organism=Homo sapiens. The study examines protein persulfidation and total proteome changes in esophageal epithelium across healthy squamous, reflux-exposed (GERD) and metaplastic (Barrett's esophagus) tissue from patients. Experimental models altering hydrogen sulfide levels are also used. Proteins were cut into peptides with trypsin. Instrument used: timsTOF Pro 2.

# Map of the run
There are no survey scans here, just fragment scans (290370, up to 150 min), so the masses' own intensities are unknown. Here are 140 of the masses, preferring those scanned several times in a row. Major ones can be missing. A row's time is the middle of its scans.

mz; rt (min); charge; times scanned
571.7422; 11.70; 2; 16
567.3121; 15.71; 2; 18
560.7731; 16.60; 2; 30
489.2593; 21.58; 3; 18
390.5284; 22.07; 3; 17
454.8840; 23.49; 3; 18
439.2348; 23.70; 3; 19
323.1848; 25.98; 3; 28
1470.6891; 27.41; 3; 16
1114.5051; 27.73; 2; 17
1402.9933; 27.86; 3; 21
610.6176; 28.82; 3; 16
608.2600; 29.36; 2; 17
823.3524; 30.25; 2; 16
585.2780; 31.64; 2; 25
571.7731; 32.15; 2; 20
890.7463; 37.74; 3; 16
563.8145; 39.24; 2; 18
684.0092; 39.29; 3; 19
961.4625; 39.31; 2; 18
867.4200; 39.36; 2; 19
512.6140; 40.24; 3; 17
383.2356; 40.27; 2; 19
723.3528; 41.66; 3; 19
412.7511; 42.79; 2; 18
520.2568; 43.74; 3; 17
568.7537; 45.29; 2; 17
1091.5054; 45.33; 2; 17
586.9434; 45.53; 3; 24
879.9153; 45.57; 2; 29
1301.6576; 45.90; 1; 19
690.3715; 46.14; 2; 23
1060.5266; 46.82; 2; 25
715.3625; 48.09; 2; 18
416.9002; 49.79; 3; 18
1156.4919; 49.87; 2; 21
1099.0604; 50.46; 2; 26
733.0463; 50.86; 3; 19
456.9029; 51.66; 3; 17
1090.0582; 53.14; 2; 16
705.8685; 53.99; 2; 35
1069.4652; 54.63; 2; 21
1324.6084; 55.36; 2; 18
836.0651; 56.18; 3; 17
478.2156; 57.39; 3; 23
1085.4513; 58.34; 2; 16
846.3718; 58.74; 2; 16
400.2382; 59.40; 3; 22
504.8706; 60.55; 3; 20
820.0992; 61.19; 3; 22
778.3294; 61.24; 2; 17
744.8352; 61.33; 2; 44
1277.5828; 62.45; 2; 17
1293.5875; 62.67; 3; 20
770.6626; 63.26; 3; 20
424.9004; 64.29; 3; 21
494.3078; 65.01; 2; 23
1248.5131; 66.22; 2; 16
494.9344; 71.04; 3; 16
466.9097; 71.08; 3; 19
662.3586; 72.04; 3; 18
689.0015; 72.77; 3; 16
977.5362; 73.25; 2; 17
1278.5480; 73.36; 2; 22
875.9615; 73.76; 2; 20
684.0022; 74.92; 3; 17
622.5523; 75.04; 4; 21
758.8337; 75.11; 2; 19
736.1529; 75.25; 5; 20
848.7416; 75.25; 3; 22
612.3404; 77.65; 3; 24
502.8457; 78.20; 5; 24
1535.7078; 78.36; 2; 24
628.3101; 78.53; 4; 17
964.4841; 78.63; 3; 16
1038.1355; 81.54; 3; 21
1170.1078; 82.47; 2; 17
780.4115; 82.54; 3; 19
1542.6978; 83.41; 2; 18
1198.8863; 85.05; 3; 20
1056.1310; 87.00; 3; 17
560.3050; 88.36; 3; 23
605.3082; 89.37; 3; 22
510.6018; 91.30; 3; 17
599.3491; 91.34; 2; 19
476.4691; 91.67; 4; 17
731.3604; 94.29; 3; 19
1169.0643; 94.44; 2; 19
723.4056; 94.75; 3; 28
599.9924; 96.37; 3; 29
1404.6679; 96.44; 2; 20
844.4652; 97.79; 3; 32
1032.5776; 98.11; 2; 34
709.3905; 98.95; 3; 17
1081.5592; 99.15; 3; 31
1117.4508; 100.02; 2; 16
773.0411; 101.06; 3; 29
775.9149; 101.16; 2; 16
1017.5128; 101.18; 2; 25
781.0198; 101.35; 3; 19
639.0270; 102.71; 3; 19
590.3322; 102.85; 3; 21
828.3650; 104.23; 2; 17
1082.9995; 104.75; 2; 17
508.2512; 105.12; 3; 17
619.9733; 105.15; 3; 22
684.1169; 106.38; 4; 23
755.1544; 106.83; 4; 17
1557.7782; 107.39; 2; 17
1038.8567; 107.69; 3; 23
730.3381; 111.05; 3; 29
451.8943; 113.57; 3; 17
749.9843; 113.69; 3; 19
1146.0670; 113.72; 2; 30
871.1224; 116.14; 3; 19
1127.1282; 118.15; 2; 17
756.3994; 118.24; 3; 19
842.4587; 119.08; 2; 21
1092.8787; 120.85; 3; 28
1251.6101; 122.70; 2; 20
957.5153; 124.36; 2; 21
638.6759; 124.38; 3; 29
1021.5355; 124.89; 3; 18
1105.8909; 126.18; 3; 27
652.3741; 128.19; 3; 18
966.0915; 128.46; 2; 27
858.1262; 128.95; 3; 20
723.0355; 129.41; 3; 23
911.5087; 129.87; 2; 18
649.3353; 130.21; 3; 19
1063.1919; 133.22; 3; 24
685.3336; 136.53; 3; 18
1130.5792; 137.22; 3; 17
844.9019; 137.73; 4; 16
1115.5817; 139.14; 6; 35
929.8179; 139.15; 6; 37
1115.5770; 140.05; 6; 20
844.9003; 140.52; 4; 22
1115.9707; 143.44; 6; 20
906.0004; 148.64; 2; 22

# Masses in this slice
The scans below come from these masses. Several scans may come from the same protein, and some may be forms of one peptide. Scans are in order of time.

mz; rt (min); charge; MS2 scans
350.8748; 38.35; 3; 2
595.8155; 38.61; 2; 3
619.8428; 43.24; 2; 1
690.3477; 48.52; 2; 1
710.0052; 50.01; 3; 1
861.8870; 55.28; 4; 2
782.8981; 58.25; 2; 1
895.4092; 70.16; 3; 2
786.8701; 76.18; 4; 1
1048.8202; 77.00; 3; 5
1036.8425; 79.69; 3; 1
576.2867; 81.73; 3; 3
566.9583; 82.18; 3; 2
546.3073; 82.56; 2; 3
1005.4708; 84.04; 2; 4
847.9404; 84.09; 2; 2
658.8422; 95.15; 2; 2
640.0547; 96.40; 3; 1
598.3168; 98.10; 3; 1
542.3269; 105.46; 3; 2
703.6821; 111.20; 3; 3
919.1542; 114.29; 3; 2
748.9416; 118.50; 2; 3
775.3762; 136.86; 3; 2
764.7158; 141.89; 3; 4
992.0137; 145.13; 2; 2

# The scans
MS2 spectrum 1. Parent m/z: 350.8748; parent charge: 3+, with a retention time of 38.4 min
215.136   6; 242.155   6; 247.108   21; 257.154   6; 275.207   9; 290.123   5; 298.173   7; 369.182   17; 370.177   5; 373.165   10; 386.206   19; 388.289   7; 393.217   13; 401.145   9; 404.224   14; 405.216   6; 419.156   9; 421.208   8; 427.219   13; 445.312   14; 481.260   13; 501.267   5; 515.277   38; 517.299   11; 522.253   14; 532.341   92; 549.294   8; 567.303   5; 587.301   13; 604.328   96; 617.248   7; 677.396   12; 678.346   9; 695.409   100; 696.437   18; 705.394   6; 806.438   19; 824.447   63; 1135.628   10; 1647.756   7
Peaks accounted for: {"y(2)": 275.207, "y(3)": 388.289, "y(4)": 445.312, "y(5)": 532.341, "y(6)": 695.409, "y(7)": 824.447, "y(6)-H2O": 677.396, "y(7)-H2O": 806.438, "b(4)-H2O": 501.267, "int YSGL": 421.208}
Suggested sequence: LLEYSGLKK
Est. probability: 0.99
From: Alpha-2-macroglobulin-like protein 1 (A2ML1, A8K2U0)

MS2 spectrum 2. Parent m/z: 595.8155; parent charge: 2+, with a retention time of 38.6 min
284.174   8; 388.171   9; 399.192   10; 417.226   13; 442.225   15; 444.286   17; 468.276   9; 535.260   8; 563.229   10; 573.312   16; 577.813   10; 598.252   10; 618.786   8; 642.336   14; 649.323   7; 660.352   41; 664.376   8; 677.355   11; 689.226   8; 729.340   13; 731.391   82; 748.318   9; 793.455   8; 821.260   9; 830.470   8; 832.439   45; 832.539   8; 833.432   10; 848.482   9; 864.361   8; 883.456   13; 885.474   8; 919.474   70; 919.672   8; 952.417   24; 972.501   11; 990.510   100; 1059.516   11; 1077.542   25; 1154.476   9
Peaks accounted for: {"y(4)": 444.286, "y(6)": 660.352, "y(7)": 731.391, "y(8)": 832.439, "y(9)": 919.474, "y(10)": 990.510, "y(11)": 1077.542, "y(6)-H2O": 642.336, "y(10)-H2O": 972.501, "y(11)-H2O": 1059.516, "b(5)-H2O": 442.225, "b(8)-H2O": 729.340}
Suggested sequence: LSASTASELSPK
Est. probability: 0.99
From: MAP7 domain-containing protein 1 (MAP7D1, Q3KQU3)

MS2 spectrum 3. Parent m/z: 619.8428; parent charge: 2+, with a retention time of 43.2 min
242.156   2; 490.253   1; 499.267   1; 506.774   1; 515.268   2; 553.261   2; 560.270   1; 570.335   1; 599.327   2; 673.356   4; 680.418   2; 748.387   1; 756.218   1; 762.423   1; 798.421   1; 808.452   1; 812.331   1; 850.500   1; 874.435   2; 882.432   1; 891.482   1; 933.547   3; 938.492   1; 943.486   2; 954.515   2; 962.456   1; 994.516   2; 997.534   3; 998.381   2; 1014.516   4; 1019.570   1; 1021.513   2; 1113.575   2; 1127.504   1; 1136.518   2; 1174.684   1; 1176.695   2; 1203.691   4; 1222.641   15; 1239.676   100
Peaks accounted for: {"y(7)": 850.500, "y(8)": 997.534, "y(8)(2+)": 499.267}
Suggested sequence: LQM[+15.9949]ILKDYAK
Est. probability: 0.60
Could also be: none of these [0.40]
From: Peroxisomal multifunctional enzyme type 2 (HSD17B4, P51659), if the peptide is right

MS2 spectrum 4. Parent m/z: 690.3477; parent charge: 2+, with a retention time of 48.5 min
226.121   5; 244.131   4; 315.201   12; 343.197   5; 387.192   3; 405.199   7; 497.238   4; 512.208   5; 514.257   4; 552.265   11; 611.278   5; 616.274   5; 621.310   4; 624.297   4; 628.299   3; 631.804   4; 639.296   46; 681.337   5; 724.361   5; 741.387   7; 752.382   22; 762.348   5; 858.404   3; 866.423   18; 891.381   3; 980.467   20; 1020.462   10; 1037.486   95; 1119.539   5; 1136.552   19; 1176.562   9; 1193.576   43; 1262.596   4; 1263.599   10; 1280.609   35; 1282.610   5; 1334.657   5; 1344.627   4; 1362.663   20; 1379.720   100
Peaks accounted for: {"y(3)": 405.199, "y(4)": 552.265, "y(5)": 639.296, "y(6)": 752.382, "y(7)": 866.423, "y(8)": 980.467, "y(9)": 1037.486, "y(10)": 1136.552, "y(11)": 1193.576, "y(12)": 1280.609, "b(3)": 244.131, "b(4)": 343.197, "b(6)": 514.257, "b(7)": 628.299, "b(8)": 741.387, "y(9)-NH3": 1020.462, "y(10)-NH3": 1119.539, "y(12)-H2O": 1262.596, "y(12)-H2O(2+)": 631.804, "b(3)-H2O": 226.121, "b(6)-NH3": 497.238, "b(7)-NH3": 611.278, "b(8)-NH3": 724.361, "a(4)": 315.201, "p-H2O(2+)": 681.337}
Suggested sequence: VSGVGNNISFEEK
Est. probability: 0.99
From: Alpha-2-macroglobulin-like protein 1 (A2ML1, A8K2U0)

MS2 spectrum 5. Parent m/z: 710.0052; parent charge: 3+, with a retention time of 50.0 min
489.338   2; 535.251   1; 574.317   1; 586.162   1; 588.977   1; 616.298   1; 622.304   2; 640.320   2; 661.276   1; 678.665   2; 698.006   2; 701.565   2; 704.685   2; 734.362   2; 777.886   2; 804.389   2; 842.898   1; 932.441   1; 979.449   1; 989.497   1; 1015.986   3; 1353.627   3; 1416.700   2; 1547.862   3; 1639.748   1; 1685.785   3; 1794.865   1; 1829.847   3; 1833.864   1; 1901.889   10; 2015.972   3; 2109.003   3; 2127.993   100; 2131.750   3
Peaks accounted for: {"y(7)": 804.389, "y(8)": 932.441, "y(9)(2+)": 535.251, "y(11)(2+)": 640.320, "y(13)(2+)": 734.362, "y(14)(2+)": 777.886, "y(17)": 1901.889, "y(18)(2+)": 1015.986, "b(6)": 661.276, "b(15)": 1639.748, "p": 2127.993}
Suggested sequence: PEAFESSTPLHQAEDSQVR
Est. probability: 0.99
From: Alpha-2-macroglobulin-like protein 1 (A2ML1, A8K2U0)

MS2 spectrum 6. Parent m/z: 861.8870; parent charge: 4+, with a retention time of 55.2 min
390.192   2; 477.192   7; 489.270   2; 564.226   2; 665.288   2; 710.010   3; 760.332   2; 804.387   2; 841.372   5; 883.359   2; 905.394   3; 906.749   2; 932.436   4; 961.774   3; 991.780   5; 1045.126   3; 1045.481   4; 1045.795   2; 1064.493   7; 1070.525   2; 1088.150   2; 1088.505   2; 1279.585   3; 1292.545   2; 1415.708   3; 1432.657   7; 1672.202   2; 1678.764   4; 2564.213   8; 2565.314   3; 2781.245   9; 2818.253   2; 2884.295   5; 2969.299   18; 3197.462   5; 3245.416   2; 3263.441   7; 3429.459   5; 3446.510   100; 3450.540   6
Peaks accounted for: no assignments
Suggested sequence: no peptide assigned

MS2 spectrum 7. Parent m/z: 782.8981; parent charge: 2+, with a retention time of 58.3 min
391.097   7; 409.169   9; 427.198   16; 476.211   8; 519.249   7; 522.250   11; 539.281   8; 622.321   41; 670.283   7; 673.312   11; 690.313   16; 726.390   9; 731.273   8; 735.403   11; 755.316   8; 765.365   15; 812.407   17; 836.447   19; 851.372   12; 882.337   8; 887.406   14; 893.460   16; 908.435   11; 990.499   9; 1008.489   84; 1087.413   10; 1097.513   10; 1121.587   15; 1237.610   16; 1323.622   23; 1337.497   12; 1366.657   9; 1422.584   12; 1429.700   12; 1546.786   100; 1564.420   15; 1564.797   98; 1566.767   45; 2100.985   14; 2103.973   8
Peaks accounted for: {"y(5)": 622.321, "y(6)": 735.403, "y(7)": 836.447, "y(8)": 893.460, "y(9)": 1008.489, "y(10)": 1121.587, "y(12)": 1323.622, "y(9)-H2O": 990.499, "b(5)-H2O": 539.281, "int PSYQ": 476.211}
Suggested sequence: QIDSIN[+0.9840]GTLPSYQK
Est. probability: 0.99
From: Intersectin-2 (ITSN2, Q9NZM3)

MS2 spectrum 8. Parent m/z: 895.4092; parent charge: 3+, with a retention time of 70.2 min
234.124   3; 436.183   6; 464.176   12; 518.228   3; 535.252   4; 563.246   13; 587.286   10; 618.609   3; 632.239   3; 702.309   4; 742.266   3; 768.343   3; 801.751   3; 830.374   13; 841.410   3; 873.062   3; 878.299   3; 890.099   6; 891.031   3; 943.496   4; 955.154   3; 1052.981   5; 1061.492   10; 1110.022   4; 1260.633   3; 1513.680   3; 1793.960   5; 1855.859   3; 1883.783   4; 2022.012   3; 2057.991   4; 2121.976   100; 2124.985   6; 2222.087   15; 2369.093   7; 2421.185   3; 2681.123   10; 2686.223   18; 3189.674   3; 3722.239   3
Peaks accounted for: {"y(5)": 587.286, "y(6)": 702.309, "y(7)": 830.374, "y(18)": 2121.976, "y(18)(2+)": 1061.492, "b(4)": 464.176, "b(5)": 563.246, "y(18)-CH4SO": 2057.991, "y(18)-NH3(2+)": 1052.981, "a(4)": 436.183, "a(5)": 535.252}
Suggested sequence: DSNFVPVNDKYSM[+15.9949]VELQDPNSNR
Est. probability: 0.85
Could also be: DSNFVP[+15.9949]VNDKYSMVELQDPNSNR [0.05]
From: Alpha-2-macroglobulin-like protein 1 (A2ML1, A8K2U0)

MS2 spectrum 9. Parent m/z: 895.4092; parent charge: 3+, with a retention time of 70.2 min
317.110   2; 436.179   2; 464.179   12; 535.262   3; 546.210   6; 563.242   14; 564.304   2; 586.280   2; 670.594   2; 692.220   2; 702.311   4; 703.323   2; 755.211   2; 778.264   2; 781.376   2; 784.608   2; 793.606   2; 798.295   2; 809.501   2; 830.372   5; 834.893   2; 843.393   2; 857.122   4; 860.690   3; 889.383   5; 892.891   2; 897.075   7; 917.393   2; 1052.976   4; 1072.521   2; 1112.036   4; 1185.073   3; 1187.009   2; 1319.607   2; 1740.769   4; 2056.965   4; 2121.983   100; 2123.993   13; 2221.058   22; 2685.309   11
The same precursor as scan 8 and at about the same time. The peaks in common include that scan's b(4), b(5), y(6), y(7) and y(18).
Peaks accounted for: {"y(6)": 702.311, "y(7)": 830.372, "y(9)": 1072.521, "y(10)(2+)": 586.280, "y(12)(2+)": 703.323, "y(18)": 2121.983, "y(19)": 2221.058, "b(3)": 317.110, "b(4)": 464.179, "b(5)": 563.242, "y(18)-NH3(2+)": 1052.976, "b(5)-NH3": 546.210, "a(4)": 436.179}
Suggested sequence: DSNFVPVNDKYSM[+15.9949]VELQDPNSNR
Est. probability: 0.90
From: Alpha-2-macroglobulin-like protein 1 (A2ML1, A8K2U0)

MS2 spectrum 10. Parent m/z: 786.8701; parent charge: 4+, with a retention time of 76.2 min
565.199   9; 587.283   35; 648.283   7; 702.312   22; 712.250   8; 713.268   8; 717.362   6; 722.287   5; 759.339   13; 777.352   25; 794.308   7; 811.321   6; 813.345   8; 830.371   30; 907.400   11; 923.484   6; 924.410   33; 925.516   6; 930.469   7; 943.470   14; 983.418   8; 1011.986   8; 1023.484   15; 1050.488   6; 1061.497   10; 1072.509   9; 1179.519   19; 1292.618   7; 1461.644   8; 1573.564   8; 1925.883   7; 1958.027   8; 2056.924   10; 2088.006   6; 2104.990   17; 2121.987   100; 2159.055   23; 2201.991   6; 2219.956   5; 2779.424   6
Against scan 8, this peptide measures about 460.25 Da heavier. Recurring here: scan 8's y(5), y(6), y(7), y(18) and y(18)(2+). Moved by the same mass: that scan's b(4) to 924.410 (b(8) here), b(5) to 1023.484 (b(9) here).
Peaks accounted for: {"y(5)": 587.283, "y(6)": 702.312, "y(7)": 830.371, "y(8)": 943.470, "y(9)": 1072.509, "y(16)": 1925.883, "y(18)": 2121.987, "y(18)(2+)": 1061.497, "b(7)": 777.352, "b(8)": 924.410, "b(9)": 1023.484, "b(19)": 2201.991, "y(7)-NH3": 813.345, "y(18)-NH3": 2104.990, "b(7)-H2O": 759.339, "b(8)-NH3": 907.400}
Suggested sequence: IVTM[+15.9949]DSNFVPVNDKYSM[+15.9949]VELQDPNSNR
Est. probability: 0.90
From: Alpha-2-macroglobulin-like protein 1 (A2ML1, A8K2U0)

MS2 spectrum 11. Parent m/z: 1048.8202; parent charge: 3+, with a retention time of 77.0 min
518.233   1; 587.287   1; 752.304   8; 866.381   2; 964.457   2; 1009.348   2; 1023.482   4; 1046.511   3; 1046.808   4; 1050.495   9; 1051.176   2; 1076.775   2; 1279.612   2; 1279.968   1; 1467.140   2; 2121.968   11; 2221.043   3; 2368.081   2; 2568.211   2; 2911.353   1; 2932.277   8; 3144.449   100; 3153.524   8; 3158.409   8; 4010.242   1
Same neutral mass as scan 10, at another charge. Recurring here: scan 10's b(9), y(5) and y(18).
Peaks accounted for: {"y(5)": 587.287, "y(18)": 2121.968, "y(19)": 2221.043, "y(20)": 2368.081, "y(25)": 2932.277, "b(9)": 1023.482, "b(22)(2+)": 1279.612, "p": 3144.449}
Suggested sequence: IVTM[+15.9949]DSNFVPVNDKYSM[+15.9949]VELQDPNSNR
Est. probability: 0.60
Could also be: none of these [0.40]
From: Alpha-2-macroglobulin-like protein 1 (A2ML1, A8K2U0), if the peptide is right

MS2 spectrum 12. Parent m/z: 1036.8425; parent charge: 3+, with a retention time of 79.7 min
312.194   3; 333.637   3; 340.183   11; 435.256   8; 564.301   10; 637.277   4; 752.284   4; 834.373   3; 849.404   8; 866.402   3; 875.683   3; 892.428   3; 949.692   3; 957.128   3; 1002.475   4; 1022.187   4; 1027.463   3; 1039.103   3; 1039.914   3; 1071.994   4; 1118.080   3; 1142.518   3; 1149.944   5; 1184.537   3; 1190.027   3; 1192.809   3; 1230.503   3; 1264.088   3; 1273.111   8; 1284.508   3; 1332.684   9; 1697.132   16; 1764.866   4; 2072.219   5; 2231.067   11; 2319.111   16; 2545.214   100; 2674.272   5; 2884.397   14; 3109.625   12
Peaks accounted for: {"y(8)": 834.373, "y(23)": 2319.111, "y(25)": 2545.214, "y(25)(2+)": 1273.111, "y(26)": 2674.272, "y(28)": 2884.397, "b(4)": 435.256, "b(5)": 564.301, "y(25)-H2O(2+)": 1264.088, "int PLE": 340.183}
Suggested sequence: [-17.0265]-QLPLEPESPSGQVGPRPAPPQEESPSSEAK
Est. probability: 0.60
Could also be: none of these [0.40]
From: MAP7 domain-containing protein 1 (MAP7D1, Q3KQU3), if the peptide is right

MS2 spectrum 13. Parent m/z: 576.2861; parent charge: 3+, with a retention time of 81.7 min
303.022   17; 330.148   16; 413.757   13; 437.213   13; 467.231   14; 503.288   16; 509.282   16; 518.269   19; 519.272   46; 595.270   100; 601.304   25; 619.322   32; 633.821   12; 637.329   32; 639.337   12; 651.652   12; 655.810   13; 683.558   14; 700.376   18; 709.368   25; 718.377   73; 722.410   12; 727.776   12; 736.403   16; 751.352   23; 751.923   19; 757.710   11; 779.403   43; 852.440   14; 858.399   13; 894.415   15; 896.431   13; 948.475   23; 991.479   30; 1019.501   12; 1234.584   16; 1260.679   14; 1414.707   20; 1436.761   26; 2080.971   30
Peaks accounted for: {"y(4)": 595.270, "y(6)": 779.403, "y(7)": 894.415, "y(8)": 991.479, "b(4)": 437.213, "b(6)": 637.329, "b(7)": 736.403, "b(9)": 948.475, "b(10)": 1019.501, "b(5)-H2O": 518.269, "b(6)-H2O": 619.322, "b(7)-H2O": 718.377}
Suggested sequence: EAVHVTVPDAITEW[+31.9898]K
Est. probability: 0.85
Could also be: none of these [0.15]
From: Alpha-2-macroglobulin-like protein 1 (A2ML1, A8K2U0)

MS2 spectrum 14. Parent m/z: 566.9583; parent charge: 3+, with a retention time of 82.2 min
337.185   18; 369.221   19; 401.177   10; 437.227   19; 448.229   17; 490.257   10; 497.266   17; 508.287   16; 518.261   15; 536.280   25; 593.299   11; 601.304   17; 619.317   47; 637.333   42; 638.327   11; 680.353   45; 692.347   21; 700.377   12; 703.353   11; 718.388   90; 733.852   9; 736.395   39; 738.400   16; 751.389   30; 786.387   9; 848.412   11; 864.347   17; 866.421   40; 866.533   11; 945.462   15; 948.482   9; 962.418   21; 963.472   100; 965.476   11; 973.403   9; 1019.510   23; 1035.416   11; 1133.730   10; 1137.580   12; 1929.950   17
Against scan 13, the neutral mass is about 27.98 Da lighter. The peaks in common include that scan's b(6), b(7), b(9) and b(10). Moved by the same mass: that scan's y(7) to 866.421.
Peaks accounted for: {"y(2)": 337.185, "y(5)": 680.353, "y(6)": 751.389, "y(7)": 866.421, "y(8)": 963.472, "b(5)": 536.280, "b(6)": 637.333, "b(7)": 736.395, "b(9)": 948.482, "b(10)": 1019.510, "y(7)-H2O": 848.412, "y(8)-H2O": 945.462, "b(6)-H2O": 619.317, "b(7)-H2O": 718.388, "a(5)": 508.287}
Suggested sequence: EAVHVTVPDAITEW[+3.9949]K
Est. probability: 0.90
From: Alpha-2-macroglobulin-like protein 1 (A2ML1, A8K2U0)

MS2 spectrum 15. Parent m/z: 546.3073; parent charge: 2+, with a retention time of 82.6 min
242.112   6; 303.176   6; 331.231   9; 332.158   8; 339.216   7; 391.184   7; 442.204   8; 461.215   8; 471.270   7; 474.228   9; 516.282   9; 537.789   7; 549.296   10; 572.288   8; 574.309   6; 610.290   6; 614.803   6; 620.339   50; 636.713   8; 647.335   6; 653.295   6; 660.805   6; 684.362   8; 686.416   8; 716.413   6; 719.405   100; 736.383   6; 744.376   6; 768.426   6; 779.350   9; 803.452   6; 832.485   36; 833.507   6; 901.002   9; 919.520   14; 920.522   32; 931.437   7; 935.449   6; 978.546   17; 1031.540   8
Peaks accounted for: {"y(3)": 331.231, "y(4)": 549.296, "y(5)": 620.339, "y(6)": 719.405, "y(7)": 832.485, "y(8)": 919.520, "b(3)-H2O": 242.112, "p-NH3(2+)": 537.789, "int W[+31.9898]L": 332.158, "int AW[+31.9898]LA": 474.228}
Suggested sequence: ATSIVAW[+31.9898]LAK
Est. probability: 0.90
From: Alpha-2-macroglobulin-like protein 1 (A2ML1, A8K2U0)

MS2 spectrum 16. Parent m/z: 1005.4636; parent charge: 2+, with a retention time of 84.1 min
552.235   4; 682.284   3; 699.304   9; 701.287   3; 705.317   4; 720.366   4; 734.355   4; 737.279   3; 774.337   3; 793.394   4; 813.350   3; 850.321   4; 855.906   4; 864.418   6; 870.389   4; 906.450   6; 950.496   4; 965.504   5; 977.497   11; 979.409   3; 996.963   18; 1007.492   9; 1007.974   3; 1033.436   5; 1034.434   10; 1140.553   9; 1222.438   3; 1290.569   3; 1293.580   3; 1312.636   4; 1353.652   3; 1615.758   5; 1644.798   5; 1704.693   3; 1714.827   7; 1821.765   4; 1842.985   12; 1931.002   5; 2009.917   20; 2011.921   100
Peaks accounted for: {"y(5)": 552.235, "y(6)": 699.304, "y(7)": 813.350, "y(8)": 870.389, "y(9)": 1033.436, "y(12)": 1290.569, "b(7)": 720.366, "b(9)": 864.418, "b(10)": 977.497, "b(11)": 1140.553, "b(17)": 1714.827, "y(6)-NH3": 682.284, "p-NH3(2+)": 996.963, "p": 2009.917}
Suggested sequence: IIM[+15.9949]TSSASGIYGNFGQANY
Est. probability: 0.90
From: Peroxisomal multifunctional enzyme type 2 (HSD17B4, P51659)

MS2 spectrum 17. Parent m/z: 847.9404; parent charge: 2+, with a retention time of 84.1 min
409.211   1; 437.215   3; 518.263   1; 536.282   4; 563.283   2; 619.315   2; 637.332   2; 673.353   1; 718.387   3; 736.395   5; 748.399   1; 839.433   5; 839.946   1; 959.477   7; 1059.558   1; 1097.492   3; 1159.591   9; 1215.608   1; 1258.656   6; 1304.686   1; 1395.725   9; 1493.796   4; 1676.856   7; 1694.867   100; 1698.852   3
Compared with scan 14, the neutral mass is about 3.99 Da lighter. Shared peaks include scan 14's b(5), b(6) and b(7). Moved by the same mass: that scan's y(8) to 959.477.
Peaks accounted for: {"y(4)": 563.283, "y(8)": 959.477, "y(10)": 1159.591, "y(11)": 1258.656, "y(12)": 1395.725, "b(4)": 437.215, "b(5)": 536.282, "b(6)": 637.332, "b(7)": 736.395, "b(5)-H2O": 518.263, "b(6)-H2O": 619.315, "b(7)-H2O": 718.387, "p-NH3(2+)": 839.433, "p": 1694.867}
Suggested sequence: EAVHVTVPDAITEWK
Est. probability: 0.90
From: Alpha-2-macroglobulin-like protein 1 (A2ML1, A8K2U0)

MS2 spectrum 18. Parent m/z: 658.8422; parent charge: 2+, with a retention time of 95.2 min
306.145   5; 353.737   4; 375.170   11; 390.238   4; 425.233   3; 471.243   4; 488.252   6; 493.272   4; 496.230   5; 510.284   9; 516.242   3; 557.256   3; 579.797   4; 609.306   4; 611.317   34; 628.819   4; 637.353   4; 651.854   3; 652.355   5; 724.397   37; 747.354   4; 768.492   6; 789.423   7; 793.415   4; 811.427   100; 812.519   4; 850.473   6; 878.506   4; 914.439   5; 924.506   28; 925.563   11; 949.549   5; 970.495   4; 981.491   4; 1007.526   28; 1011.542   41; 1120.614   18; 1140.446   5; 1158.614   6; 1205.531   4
Peaks accounted for: {"y(5)": 611.317, "y(6)": 724.397, "y(7)": 811.427, "y(8)": 924.506, "y(9)": 1011.542, "y(10)": 1158.614, "b(3)": 306.145, "y(7)-H2O": 793.415, "b(4)-H2O": 375.170, "b(5)-H2O": 488.252, "b(8)-H2O": 789.423}
Suggested sequence: ASFSLSLTFTSR
Est. probability: 0.99
From: Alpha-2-macroglobulin-like protein 1 (A2ML1, A8K2U0)

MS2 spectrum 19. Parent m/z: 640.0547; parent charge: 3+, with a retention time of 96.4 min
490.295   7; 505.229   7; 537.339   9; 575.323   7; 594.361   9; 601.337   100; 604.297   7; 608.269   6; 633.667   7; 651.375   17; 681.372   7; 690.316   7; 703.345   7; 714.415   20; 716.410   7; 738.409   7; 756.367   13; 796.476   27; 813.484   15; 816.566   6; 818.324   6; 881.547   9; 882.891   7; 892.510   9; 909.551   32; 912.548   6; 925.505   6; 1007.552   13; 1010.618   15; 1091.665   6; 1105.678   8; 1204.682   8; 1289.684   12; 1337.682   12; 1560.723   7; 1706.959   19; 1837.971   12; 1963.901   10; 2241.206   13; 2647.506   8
Peaks accounted for: {"y(5)": 601.337, "y(6)": 714.415, "y(7)": 813.484, "y(8)": 912.548, "b(7)": 796.476, "b(8)": 909.551, "b(10)": 1105.678, "y(5)-CH4SO": 537.339, "b(6)-NH3": 651.375, "b(8)-NH3": 892.510, "b(11)-NH3(2+)": 594.361}
Suggested sequence: LKLQGQQLPVVLPPIM[+15.9949]K
Est. probability: 0.90
From: Intersectin-2 (ITSN2, Q9NZM3)

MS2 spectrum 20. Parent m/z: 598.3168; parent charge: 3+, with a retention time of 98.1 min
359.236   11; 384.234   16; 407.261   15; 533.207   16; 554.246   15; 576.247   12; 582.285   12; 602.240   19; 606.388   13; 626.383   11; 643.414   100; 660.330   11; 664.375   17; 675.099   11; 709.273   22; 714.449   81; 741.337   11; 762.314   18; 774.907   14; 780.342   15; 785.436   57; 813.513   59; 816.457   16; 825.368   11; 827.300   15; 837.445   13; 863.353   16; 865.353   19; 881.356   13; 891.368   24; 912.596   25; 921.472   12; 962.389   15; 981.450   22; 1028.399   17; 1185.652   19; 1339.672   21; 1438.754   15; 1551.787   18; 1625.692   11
Peaks accounted for: {"y(6)": 643.414, "y(7)": 714.449, "y(8)": 813.513, "y(8)(2+)": 407.261, "y(9)": 912.596, "b(9)": 881.356, "y(6)-NH3": 626.383, "b(8)-H2O": 762.314, "b(9)-H2O": 863.353}
Suggested sequence: GGFSSTQDTVVALQALAK
Est. probability: 0.60
Could also be: none of these [0.40]
From: Alpha-2-macroglobulin-like protein 1 (A2ML1, A8K2U0), if the peptide is right

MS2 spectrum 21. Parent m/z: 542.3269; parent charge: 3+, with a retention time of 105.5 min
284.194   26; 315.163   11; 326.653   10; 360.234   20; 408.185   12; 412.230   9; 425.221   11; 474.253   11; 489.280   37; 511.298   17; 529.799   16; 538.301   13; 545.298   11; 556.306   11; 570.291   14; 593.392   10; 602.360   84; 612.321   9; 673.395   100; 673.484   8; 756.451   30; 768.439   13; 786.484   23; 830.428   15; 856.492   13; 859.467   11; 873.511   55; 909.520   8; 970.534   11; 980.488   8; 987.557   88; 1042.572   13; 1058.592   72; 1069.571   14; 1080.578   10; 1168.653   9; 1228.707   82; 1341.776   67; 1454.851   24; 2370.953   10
Peaks accounted for: {"y(3)": 360.234, "y(4)": 489.280, "y(5)": 602.360, "y(6)": 673.395, "y(7)": 786.484, "y(8)": 873.511, "y(9)": 987.557, "y(10)": 1058.592, "y(10)(2+)": 529.799, "y(12)": 1228.707, "y(13)": 1341.776, "y(14)": 1454.851, "y(15)(2+)": 756.451, "b(3)": 284.194, "y(8)-NH3": 856.492, "y(9)-NH3": 970.534, "int NSL": 315.163}
Suggested sequence: LGLLGLANSLAIEGRK
Est. probability: 0.99
From: Peroxisomal multifunctional enzyme type 2 (HSD17B4, P51659)

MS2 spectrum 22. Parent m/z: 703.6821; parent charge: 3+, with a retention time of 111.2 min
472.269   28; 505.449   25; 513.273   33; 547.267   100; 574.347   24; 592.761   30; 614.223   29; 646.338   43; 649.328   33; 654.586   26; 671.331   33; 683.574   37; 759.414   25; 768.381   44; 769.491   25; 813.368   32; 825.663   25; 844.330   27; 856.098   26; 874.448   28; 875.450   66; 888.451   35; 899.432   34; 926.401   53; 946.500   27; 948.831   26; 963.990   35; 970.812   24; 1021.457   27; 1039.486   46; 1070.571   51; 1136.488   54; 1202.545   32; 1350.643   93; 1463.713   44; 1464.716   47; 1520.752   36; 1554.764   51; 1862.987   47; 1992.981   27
Peaks accounted for: {"y(5)": 547.267, "y(6)": 646.338, "y(7)": 759.414, "y(8)": 874.448, "y(10)": 1070.571, "b(9)": 926.401, "b(10)": 1039.486, "b(13)": 1350.643, "b(14)": 1463.713, "b(14) isotope": 1464.716}
Suggested sequence: VASESVSLELPVDIVPDSTK + an aluminium ion in place of three protons (+23.958 Da) (site open)
Est. probability: 0.40
Could also be: none of these [0.60]
From: Alpha-2-macroglobulin-like protein 1 (A2ML1, A8K2U0), if the peptide is right

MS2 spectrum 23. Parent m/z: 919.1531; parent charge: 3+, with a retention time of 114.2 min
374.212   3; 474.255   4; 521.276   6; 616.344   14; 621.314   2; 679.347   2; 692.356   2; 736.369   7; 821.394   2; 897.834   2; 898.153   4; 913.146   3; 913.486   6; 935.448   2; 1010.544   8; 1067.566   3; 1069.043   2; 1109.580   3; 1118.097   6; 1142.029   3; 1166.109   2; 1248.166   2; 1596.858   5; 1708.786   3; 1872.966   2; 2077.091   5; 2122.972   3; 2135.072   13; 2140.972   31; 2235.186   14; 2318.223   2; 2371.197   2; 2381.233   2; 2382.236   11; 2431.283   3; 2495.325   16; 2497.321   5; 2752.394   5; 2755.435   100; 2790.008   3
Peaks accounted for: {"y(15)": 1596.858, "y(17)(2+)": 913.486, "y(19)(2+)": 1010.544, "y(20)": 2077.091, "y(21)(2+)": 1067.566, "y(22)": 2235.186, "y(22)(2+)": 1118.097, "y(23)": 2382.236, "y(24)": 2495.325, "y(24)(2+)": 1248.166, "b(3)": 374.212, "b(4)": 521.276, "b(6)": 679.347, "b(7)": 736.369, "b(23)": 2371.197, "y(22)-NH3(2+)": 1109.580, "p-H2O(3+)": 913.146, "p": 2755.435}
Suggested sequence: IM[+15.9949]LFTGGPPTQGPGM[+15.9949]VVGDELKIPIR
Est. probability: 0.90
From: Protein transport protein Sec23B (SEC23B, Q15437)
Probably co-isolated: M[+15.9949]KNLIPFDQM[+15.9949]TIEDLNEAFPETK, charge 3, m/z 919.44; its peaks: y(4) 474.255, b(5) 616.344, y(6) 692.356, y(8) 935.448, b(14) 1708.786, y(18) 2140.972

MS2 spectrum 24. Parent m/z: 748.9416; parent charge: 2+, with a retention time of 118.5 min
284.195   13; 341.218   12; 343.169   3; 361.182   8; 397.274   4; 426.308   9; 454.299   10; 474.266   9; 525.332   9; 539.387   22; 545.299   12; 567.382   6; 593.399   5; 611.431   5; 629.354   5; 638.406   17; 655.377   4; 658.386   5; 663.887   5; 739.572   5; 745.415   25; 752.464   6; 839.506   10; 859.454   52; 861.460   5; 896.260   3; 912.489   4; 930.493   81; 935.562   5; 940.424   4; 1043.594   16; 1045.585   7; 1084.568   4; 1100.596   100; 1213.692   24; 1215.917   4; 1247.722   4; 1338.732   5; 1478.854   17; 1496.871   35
Against scan 21, this peptide measures about 128.09 Da lighter. The peaks in common include that scan's b(3). Shifted by that mass: that scan's y(4) to 361.182 (y(3) here), y(5) to 474.266 (y(4) here), y(6) to 545.299 (y(5) here), y(7) to 658.386 (y(6) here), y(8) to 745.415 (y(7) here).
Peaks accounted for: {"y(3)": 361.182, "y(4)": 474.266, "y(5)": 545.299, "y(6)": 658.386, "y(7)": 745.415, "y(8)": 859.454, "y(9)": 930.493, "y(10)": 1043.594, "y(11)": 1100.596, "y(12)": 1213.692, "y(13)(2+)": 663.887, "b(3)": 284.195, "b(4)": 397.274, "b(5)": 454.299, "b(6)": 567.382, "b(8)": 752.464, "b(9)": 839.506, "y(3)-H2O": 343.169, "y(9)-H2O": 912.489, "y(13)-NH3(2+)": 655.377, "b(10)-NH3": 935.562, "b(13)-H2O": 1247.722, "a(5)": 426.308, "a(6)": 539.387, "p": 1496.871, "int GLLG": 341.218}
Suggested sequence: LGLLGLANSLAIEGR
Est. probability: 0.99
From: Peroxisomal multifunctional enzyme type 2 (HSD17B4, P51659)

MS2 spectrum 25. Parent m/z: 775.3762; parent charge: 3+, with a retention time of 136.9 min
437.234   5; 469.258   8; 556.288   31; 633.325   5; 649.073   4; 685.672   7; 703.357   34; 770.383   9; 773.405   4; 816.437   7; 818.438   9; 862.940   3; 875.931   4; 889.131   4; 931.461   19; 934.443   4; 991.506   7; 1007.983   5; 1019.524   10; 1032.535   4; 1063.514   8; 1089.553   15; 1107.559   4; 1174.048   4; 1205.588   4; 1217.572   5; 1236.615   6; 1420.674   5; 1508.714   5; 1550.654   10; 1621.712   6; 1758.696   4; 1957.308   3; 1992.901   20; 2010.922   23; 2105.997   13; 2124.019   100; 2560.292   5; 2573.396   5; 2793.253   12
Peaks accounted for: {"y(3)": 469.258, "y(4)": 556.288, "y(5)": 703.357, "y(6)": 816.437, "y(7)": 931.461, "y(8)": 1032.535, "y(9)": 1089.553, "y(16)": 2010.922, "y(17)": 2124.019, "b(8)": 1019.524, "b(13)": 1508.714, "y(16)-H2O": 1992.901, "y(17)-H2O": 2105.997, "b(10)-H2O": 1217.572, "b(15)-H2O(2+)": 875.931}
Suggested sequence: SIIW[+31.9898]RPSFSEGTDLFSFFR
Est. probability: 0.80
Could also be: none of these [0.20]
From: Alpha-2-macroglobulin-like protein 1 (A2ML1, A8K2U0), if the peptide is right

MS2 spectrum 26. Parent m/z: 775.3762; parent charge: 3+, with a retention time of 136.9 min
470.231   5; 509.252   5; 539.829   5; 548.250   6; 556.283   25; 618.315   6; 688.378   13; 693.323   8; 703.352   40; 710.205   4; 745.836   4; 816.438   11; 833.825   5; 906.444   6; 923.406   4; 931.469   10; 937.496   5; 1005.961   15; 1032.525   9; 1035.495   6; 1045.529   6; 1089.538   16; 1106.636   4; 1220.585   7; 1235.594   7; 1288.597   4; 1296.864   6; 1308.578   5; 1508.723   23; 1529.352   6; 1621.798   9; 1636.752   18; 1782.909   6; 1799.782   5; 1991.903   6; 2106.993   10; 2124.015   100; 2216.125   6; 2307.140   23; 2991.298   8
Peaks accounted for: {"y(4)": 556.283, "y(5)": 703.352, "y(6)": 816.438, "y(7)": 931.469, "y(8)": 1032.525, "y(9)": 1089.538, "y(14)": 1636.752, "y(16)(2+)": 1005.961, "y(17)": 2124.015, "b(5)": 688.378, "b(10)": 1235.594, "b(10)(2+)": 618.315, "b(13)": 1508.723, "b(14)": 1621.798, "y(11)-NH3": 1288.597, "y(17)-NH3": 2106.993, "b(13)-H2O(2+)": 745.836}
Suggested sequence: SIIW[+31.9898]RPSFSEGTDLFSFFR
Est. probability: 0.85
Could also be: none of these [0.15]
From: Alpha-2-macroglobulin-like protein 1 (A2ML1, A8K2U0)

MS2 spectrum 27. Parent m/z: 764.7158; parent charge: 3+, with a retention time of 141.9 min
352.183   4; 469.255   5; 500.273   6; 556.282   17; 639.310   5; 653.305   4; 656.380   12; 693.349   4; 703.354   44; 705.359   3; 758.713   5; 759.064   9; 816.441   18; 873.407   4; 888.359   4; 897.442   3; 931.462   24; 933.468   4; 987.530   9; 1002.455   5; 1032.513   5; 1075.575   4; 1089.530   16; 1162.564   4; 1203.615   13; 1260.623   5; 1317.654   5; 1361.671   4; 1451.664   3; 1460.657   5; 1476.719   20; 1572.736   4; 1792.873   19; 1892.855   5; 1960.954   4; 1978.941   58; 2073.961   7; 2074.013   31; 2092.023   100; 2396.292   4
Compared with scan 26, the neutral mass is about 31.98 Da lighter. The peaks in common include scan 26's y(4), y(5), y(6), y(7), y(8) and y(9). Moved by the same mass: that scan's b(10) to 1203.615, b(13) to 1476.719, y(17) to 2092.023.
Peaks accounted for: {"y(3)": 469.255, "y(4)": 556.282, "y(5)": 703.354, "y(5)(2+)": 352.183, "y(6)": 816.441, "y(7)": 931.462, "y(8)": 1032.513, "y(9)": 1089.530, "y(11)(2+)": 653.305, "y(15)": 1792.873, "y(16)": 1978.941, "y(17)": 2092.023, "b(5)": 656.380, "b(8)": 987.530, "b(10)": 1203.615, "b(11)": 1260.623, "b(12)": 1361.671, "b(13)": 1476.719, "y(16)-H2O": 1960.954, "y(17)-H2O": 2074.013, "p-H2O(3+)": 758.713}
Suggested sequence: SIIWRPSFSEGTDLFSFFR
Est. probability: 0.99
From: Alpha-2-macroglobulin-like protein 1 (A2ML1, A8K2U0)

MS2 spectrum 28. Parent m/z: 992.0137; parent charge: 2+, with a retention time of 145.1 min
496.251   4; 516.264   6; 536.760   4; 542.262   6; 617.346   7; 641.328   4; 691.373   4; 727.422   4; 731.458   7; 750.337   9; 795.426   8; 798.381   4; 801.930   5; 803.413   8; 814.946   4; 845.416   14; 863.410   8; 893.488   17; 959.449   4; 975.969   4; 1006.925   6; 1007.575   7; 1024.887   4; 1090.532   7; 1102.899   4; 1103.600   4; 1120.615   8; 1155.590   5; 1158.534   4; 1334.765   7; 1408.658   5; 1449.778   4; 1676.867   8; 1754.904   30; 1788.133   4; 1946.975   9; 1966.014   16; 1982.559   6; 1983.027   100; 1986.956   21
Peaks accounted for: {"y(5)": 617.346, "y(7)": 893.488, "y(9)": 1120.615, "y(11)": 1334.765, "y(12)": 1449.778, "y(15)": 1754.904, "b(7)": 750.337, "b(8)": 863.410, "b(10)": 1090.532, "y(9)-NH3": 1103.600, "y(14)-H2O(2+)": 795.426, "b(9)-H2O": 959.449, "p": 1983.027}
Suggested sequence: VEFGTDTLNIYLDELIK
Est. probability: 0.90
From: Alpha-2-macroglobulin-like protein 1 (A2ML1, A8K2U0)

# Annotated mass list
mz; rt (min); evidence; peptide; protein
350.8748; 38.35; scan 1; LLEYSGLKK; A2ML1
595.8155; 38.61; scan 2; LSASTASELSPK; MAP7D1
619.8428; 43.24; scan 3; LQM[+15.9949]ILKDYAK (uncertain); HSD17B4, if the peptide is right
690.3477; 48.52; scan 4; VSGVGNNISFEEK; A2ML1
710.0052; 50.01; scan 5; PEAFESSTPLHQAEDSQVR; A2ML1
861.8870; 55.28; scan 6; unknown; -
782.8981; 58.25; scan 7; QIDSIN[+0.9840]GTLPSYQK; ITSN2
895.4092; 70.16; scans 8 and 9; DSNFVPVNDKYSM[+15.9949]VELQDPNSNR; A2ML1
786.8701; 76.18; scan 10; IVTM[+15.9949]DSNFVPVNDKYSM[+15.9949]VELQDPNSNR; A2ML1
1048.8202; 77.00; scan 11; IVTM[+15.9949]DSNFVPVNDKYSM[+15.9949]VELQDPNSNR (uncertain); A2ML1, if the peptide is right
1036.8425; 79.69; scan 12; [-17.0265]-QLPLEPESPSGQVGPRPAPPQEESPSSEAK (uncertain); MAP7D1, if the peptide is right
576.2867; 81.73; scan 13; EAVHVTVPDAITEW[+31.9898]K; A2ML1
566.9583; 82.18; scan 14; EAVHVTVPDAITEW[+3.9949]K; A2ML1
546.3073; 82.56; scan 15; ATSIVAW[+31.9898]LAK; A2ML1
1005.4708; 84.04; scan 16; IIM[+15.9949]TSSASGIYGNFGQANY; HSD17B4
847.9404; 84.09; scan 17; EAVHVTVPDAITEWK; A2ML1
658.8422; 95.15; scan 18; ASFSLSLTFTSR; A2ML1
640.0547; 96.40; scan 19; LKLQGQQLPVVLPPIM[+15.9949]K; ITSN2
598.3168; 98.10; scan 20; GGFSSTQDTVVALQALAK (uncertain); A2ML1, if the peptide is right
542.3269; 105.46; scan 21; LGLLGLANSLAIEGRK; HSD17B4
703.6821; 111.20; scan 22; VASESVSLELPVDIVPDSTK with an aluminium ion in place of three protons (+23.958 Da); the site is not settled (only a guess); A2ML1, if the peptide is right
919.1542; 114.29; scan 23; IM[+15.9949]LFTGGPPTQGPGM[+15.9949]VVGDELKIPIR; SEC23B
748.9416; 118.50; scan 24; LGLLGLANSLAIEGR; HSD17B4
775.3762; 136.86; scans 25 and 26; SIIW[+31.9898]RPSFSEGTDLFSFFR; A2ML1
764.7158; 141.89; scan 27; SIIWRPSFSEGTDLFSFFR; A2ML1
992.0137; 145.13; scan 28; VEFGTDTLNIYLDELIK; A2ML1

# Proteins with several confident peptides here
- Scans 1, 4, 5, 8, 9, 10, 13, 14, 15, 17, 18, 26, 27 and 28: 10 peptides of Alpha-2-macroglobulin-like protein 1 (A2ML1, A8K2U0). These scans cover residues 65-73, 98-110, 141-167, 516-527, 658-676, 712-730, 750-764, 1218-1227 and 1394-1410 of its 1454 residues. Scans 11, 20, 22 and 25 may belong here too.
- Scans 7 and 19: 2 peptides of Intersectin-2 (ITSN2, Q9NZM3). These scans cover residues 88-104 and 336-349 of its 1697 residues.
- Scans 16, 21 and 24: 3 peptides of Peroxisomal multifunctional enzyme type 2 (HSD17B4, P51659). These scans cover residues 146-164 and 169-184 of its 736 residues. Scan 3 may belong here too.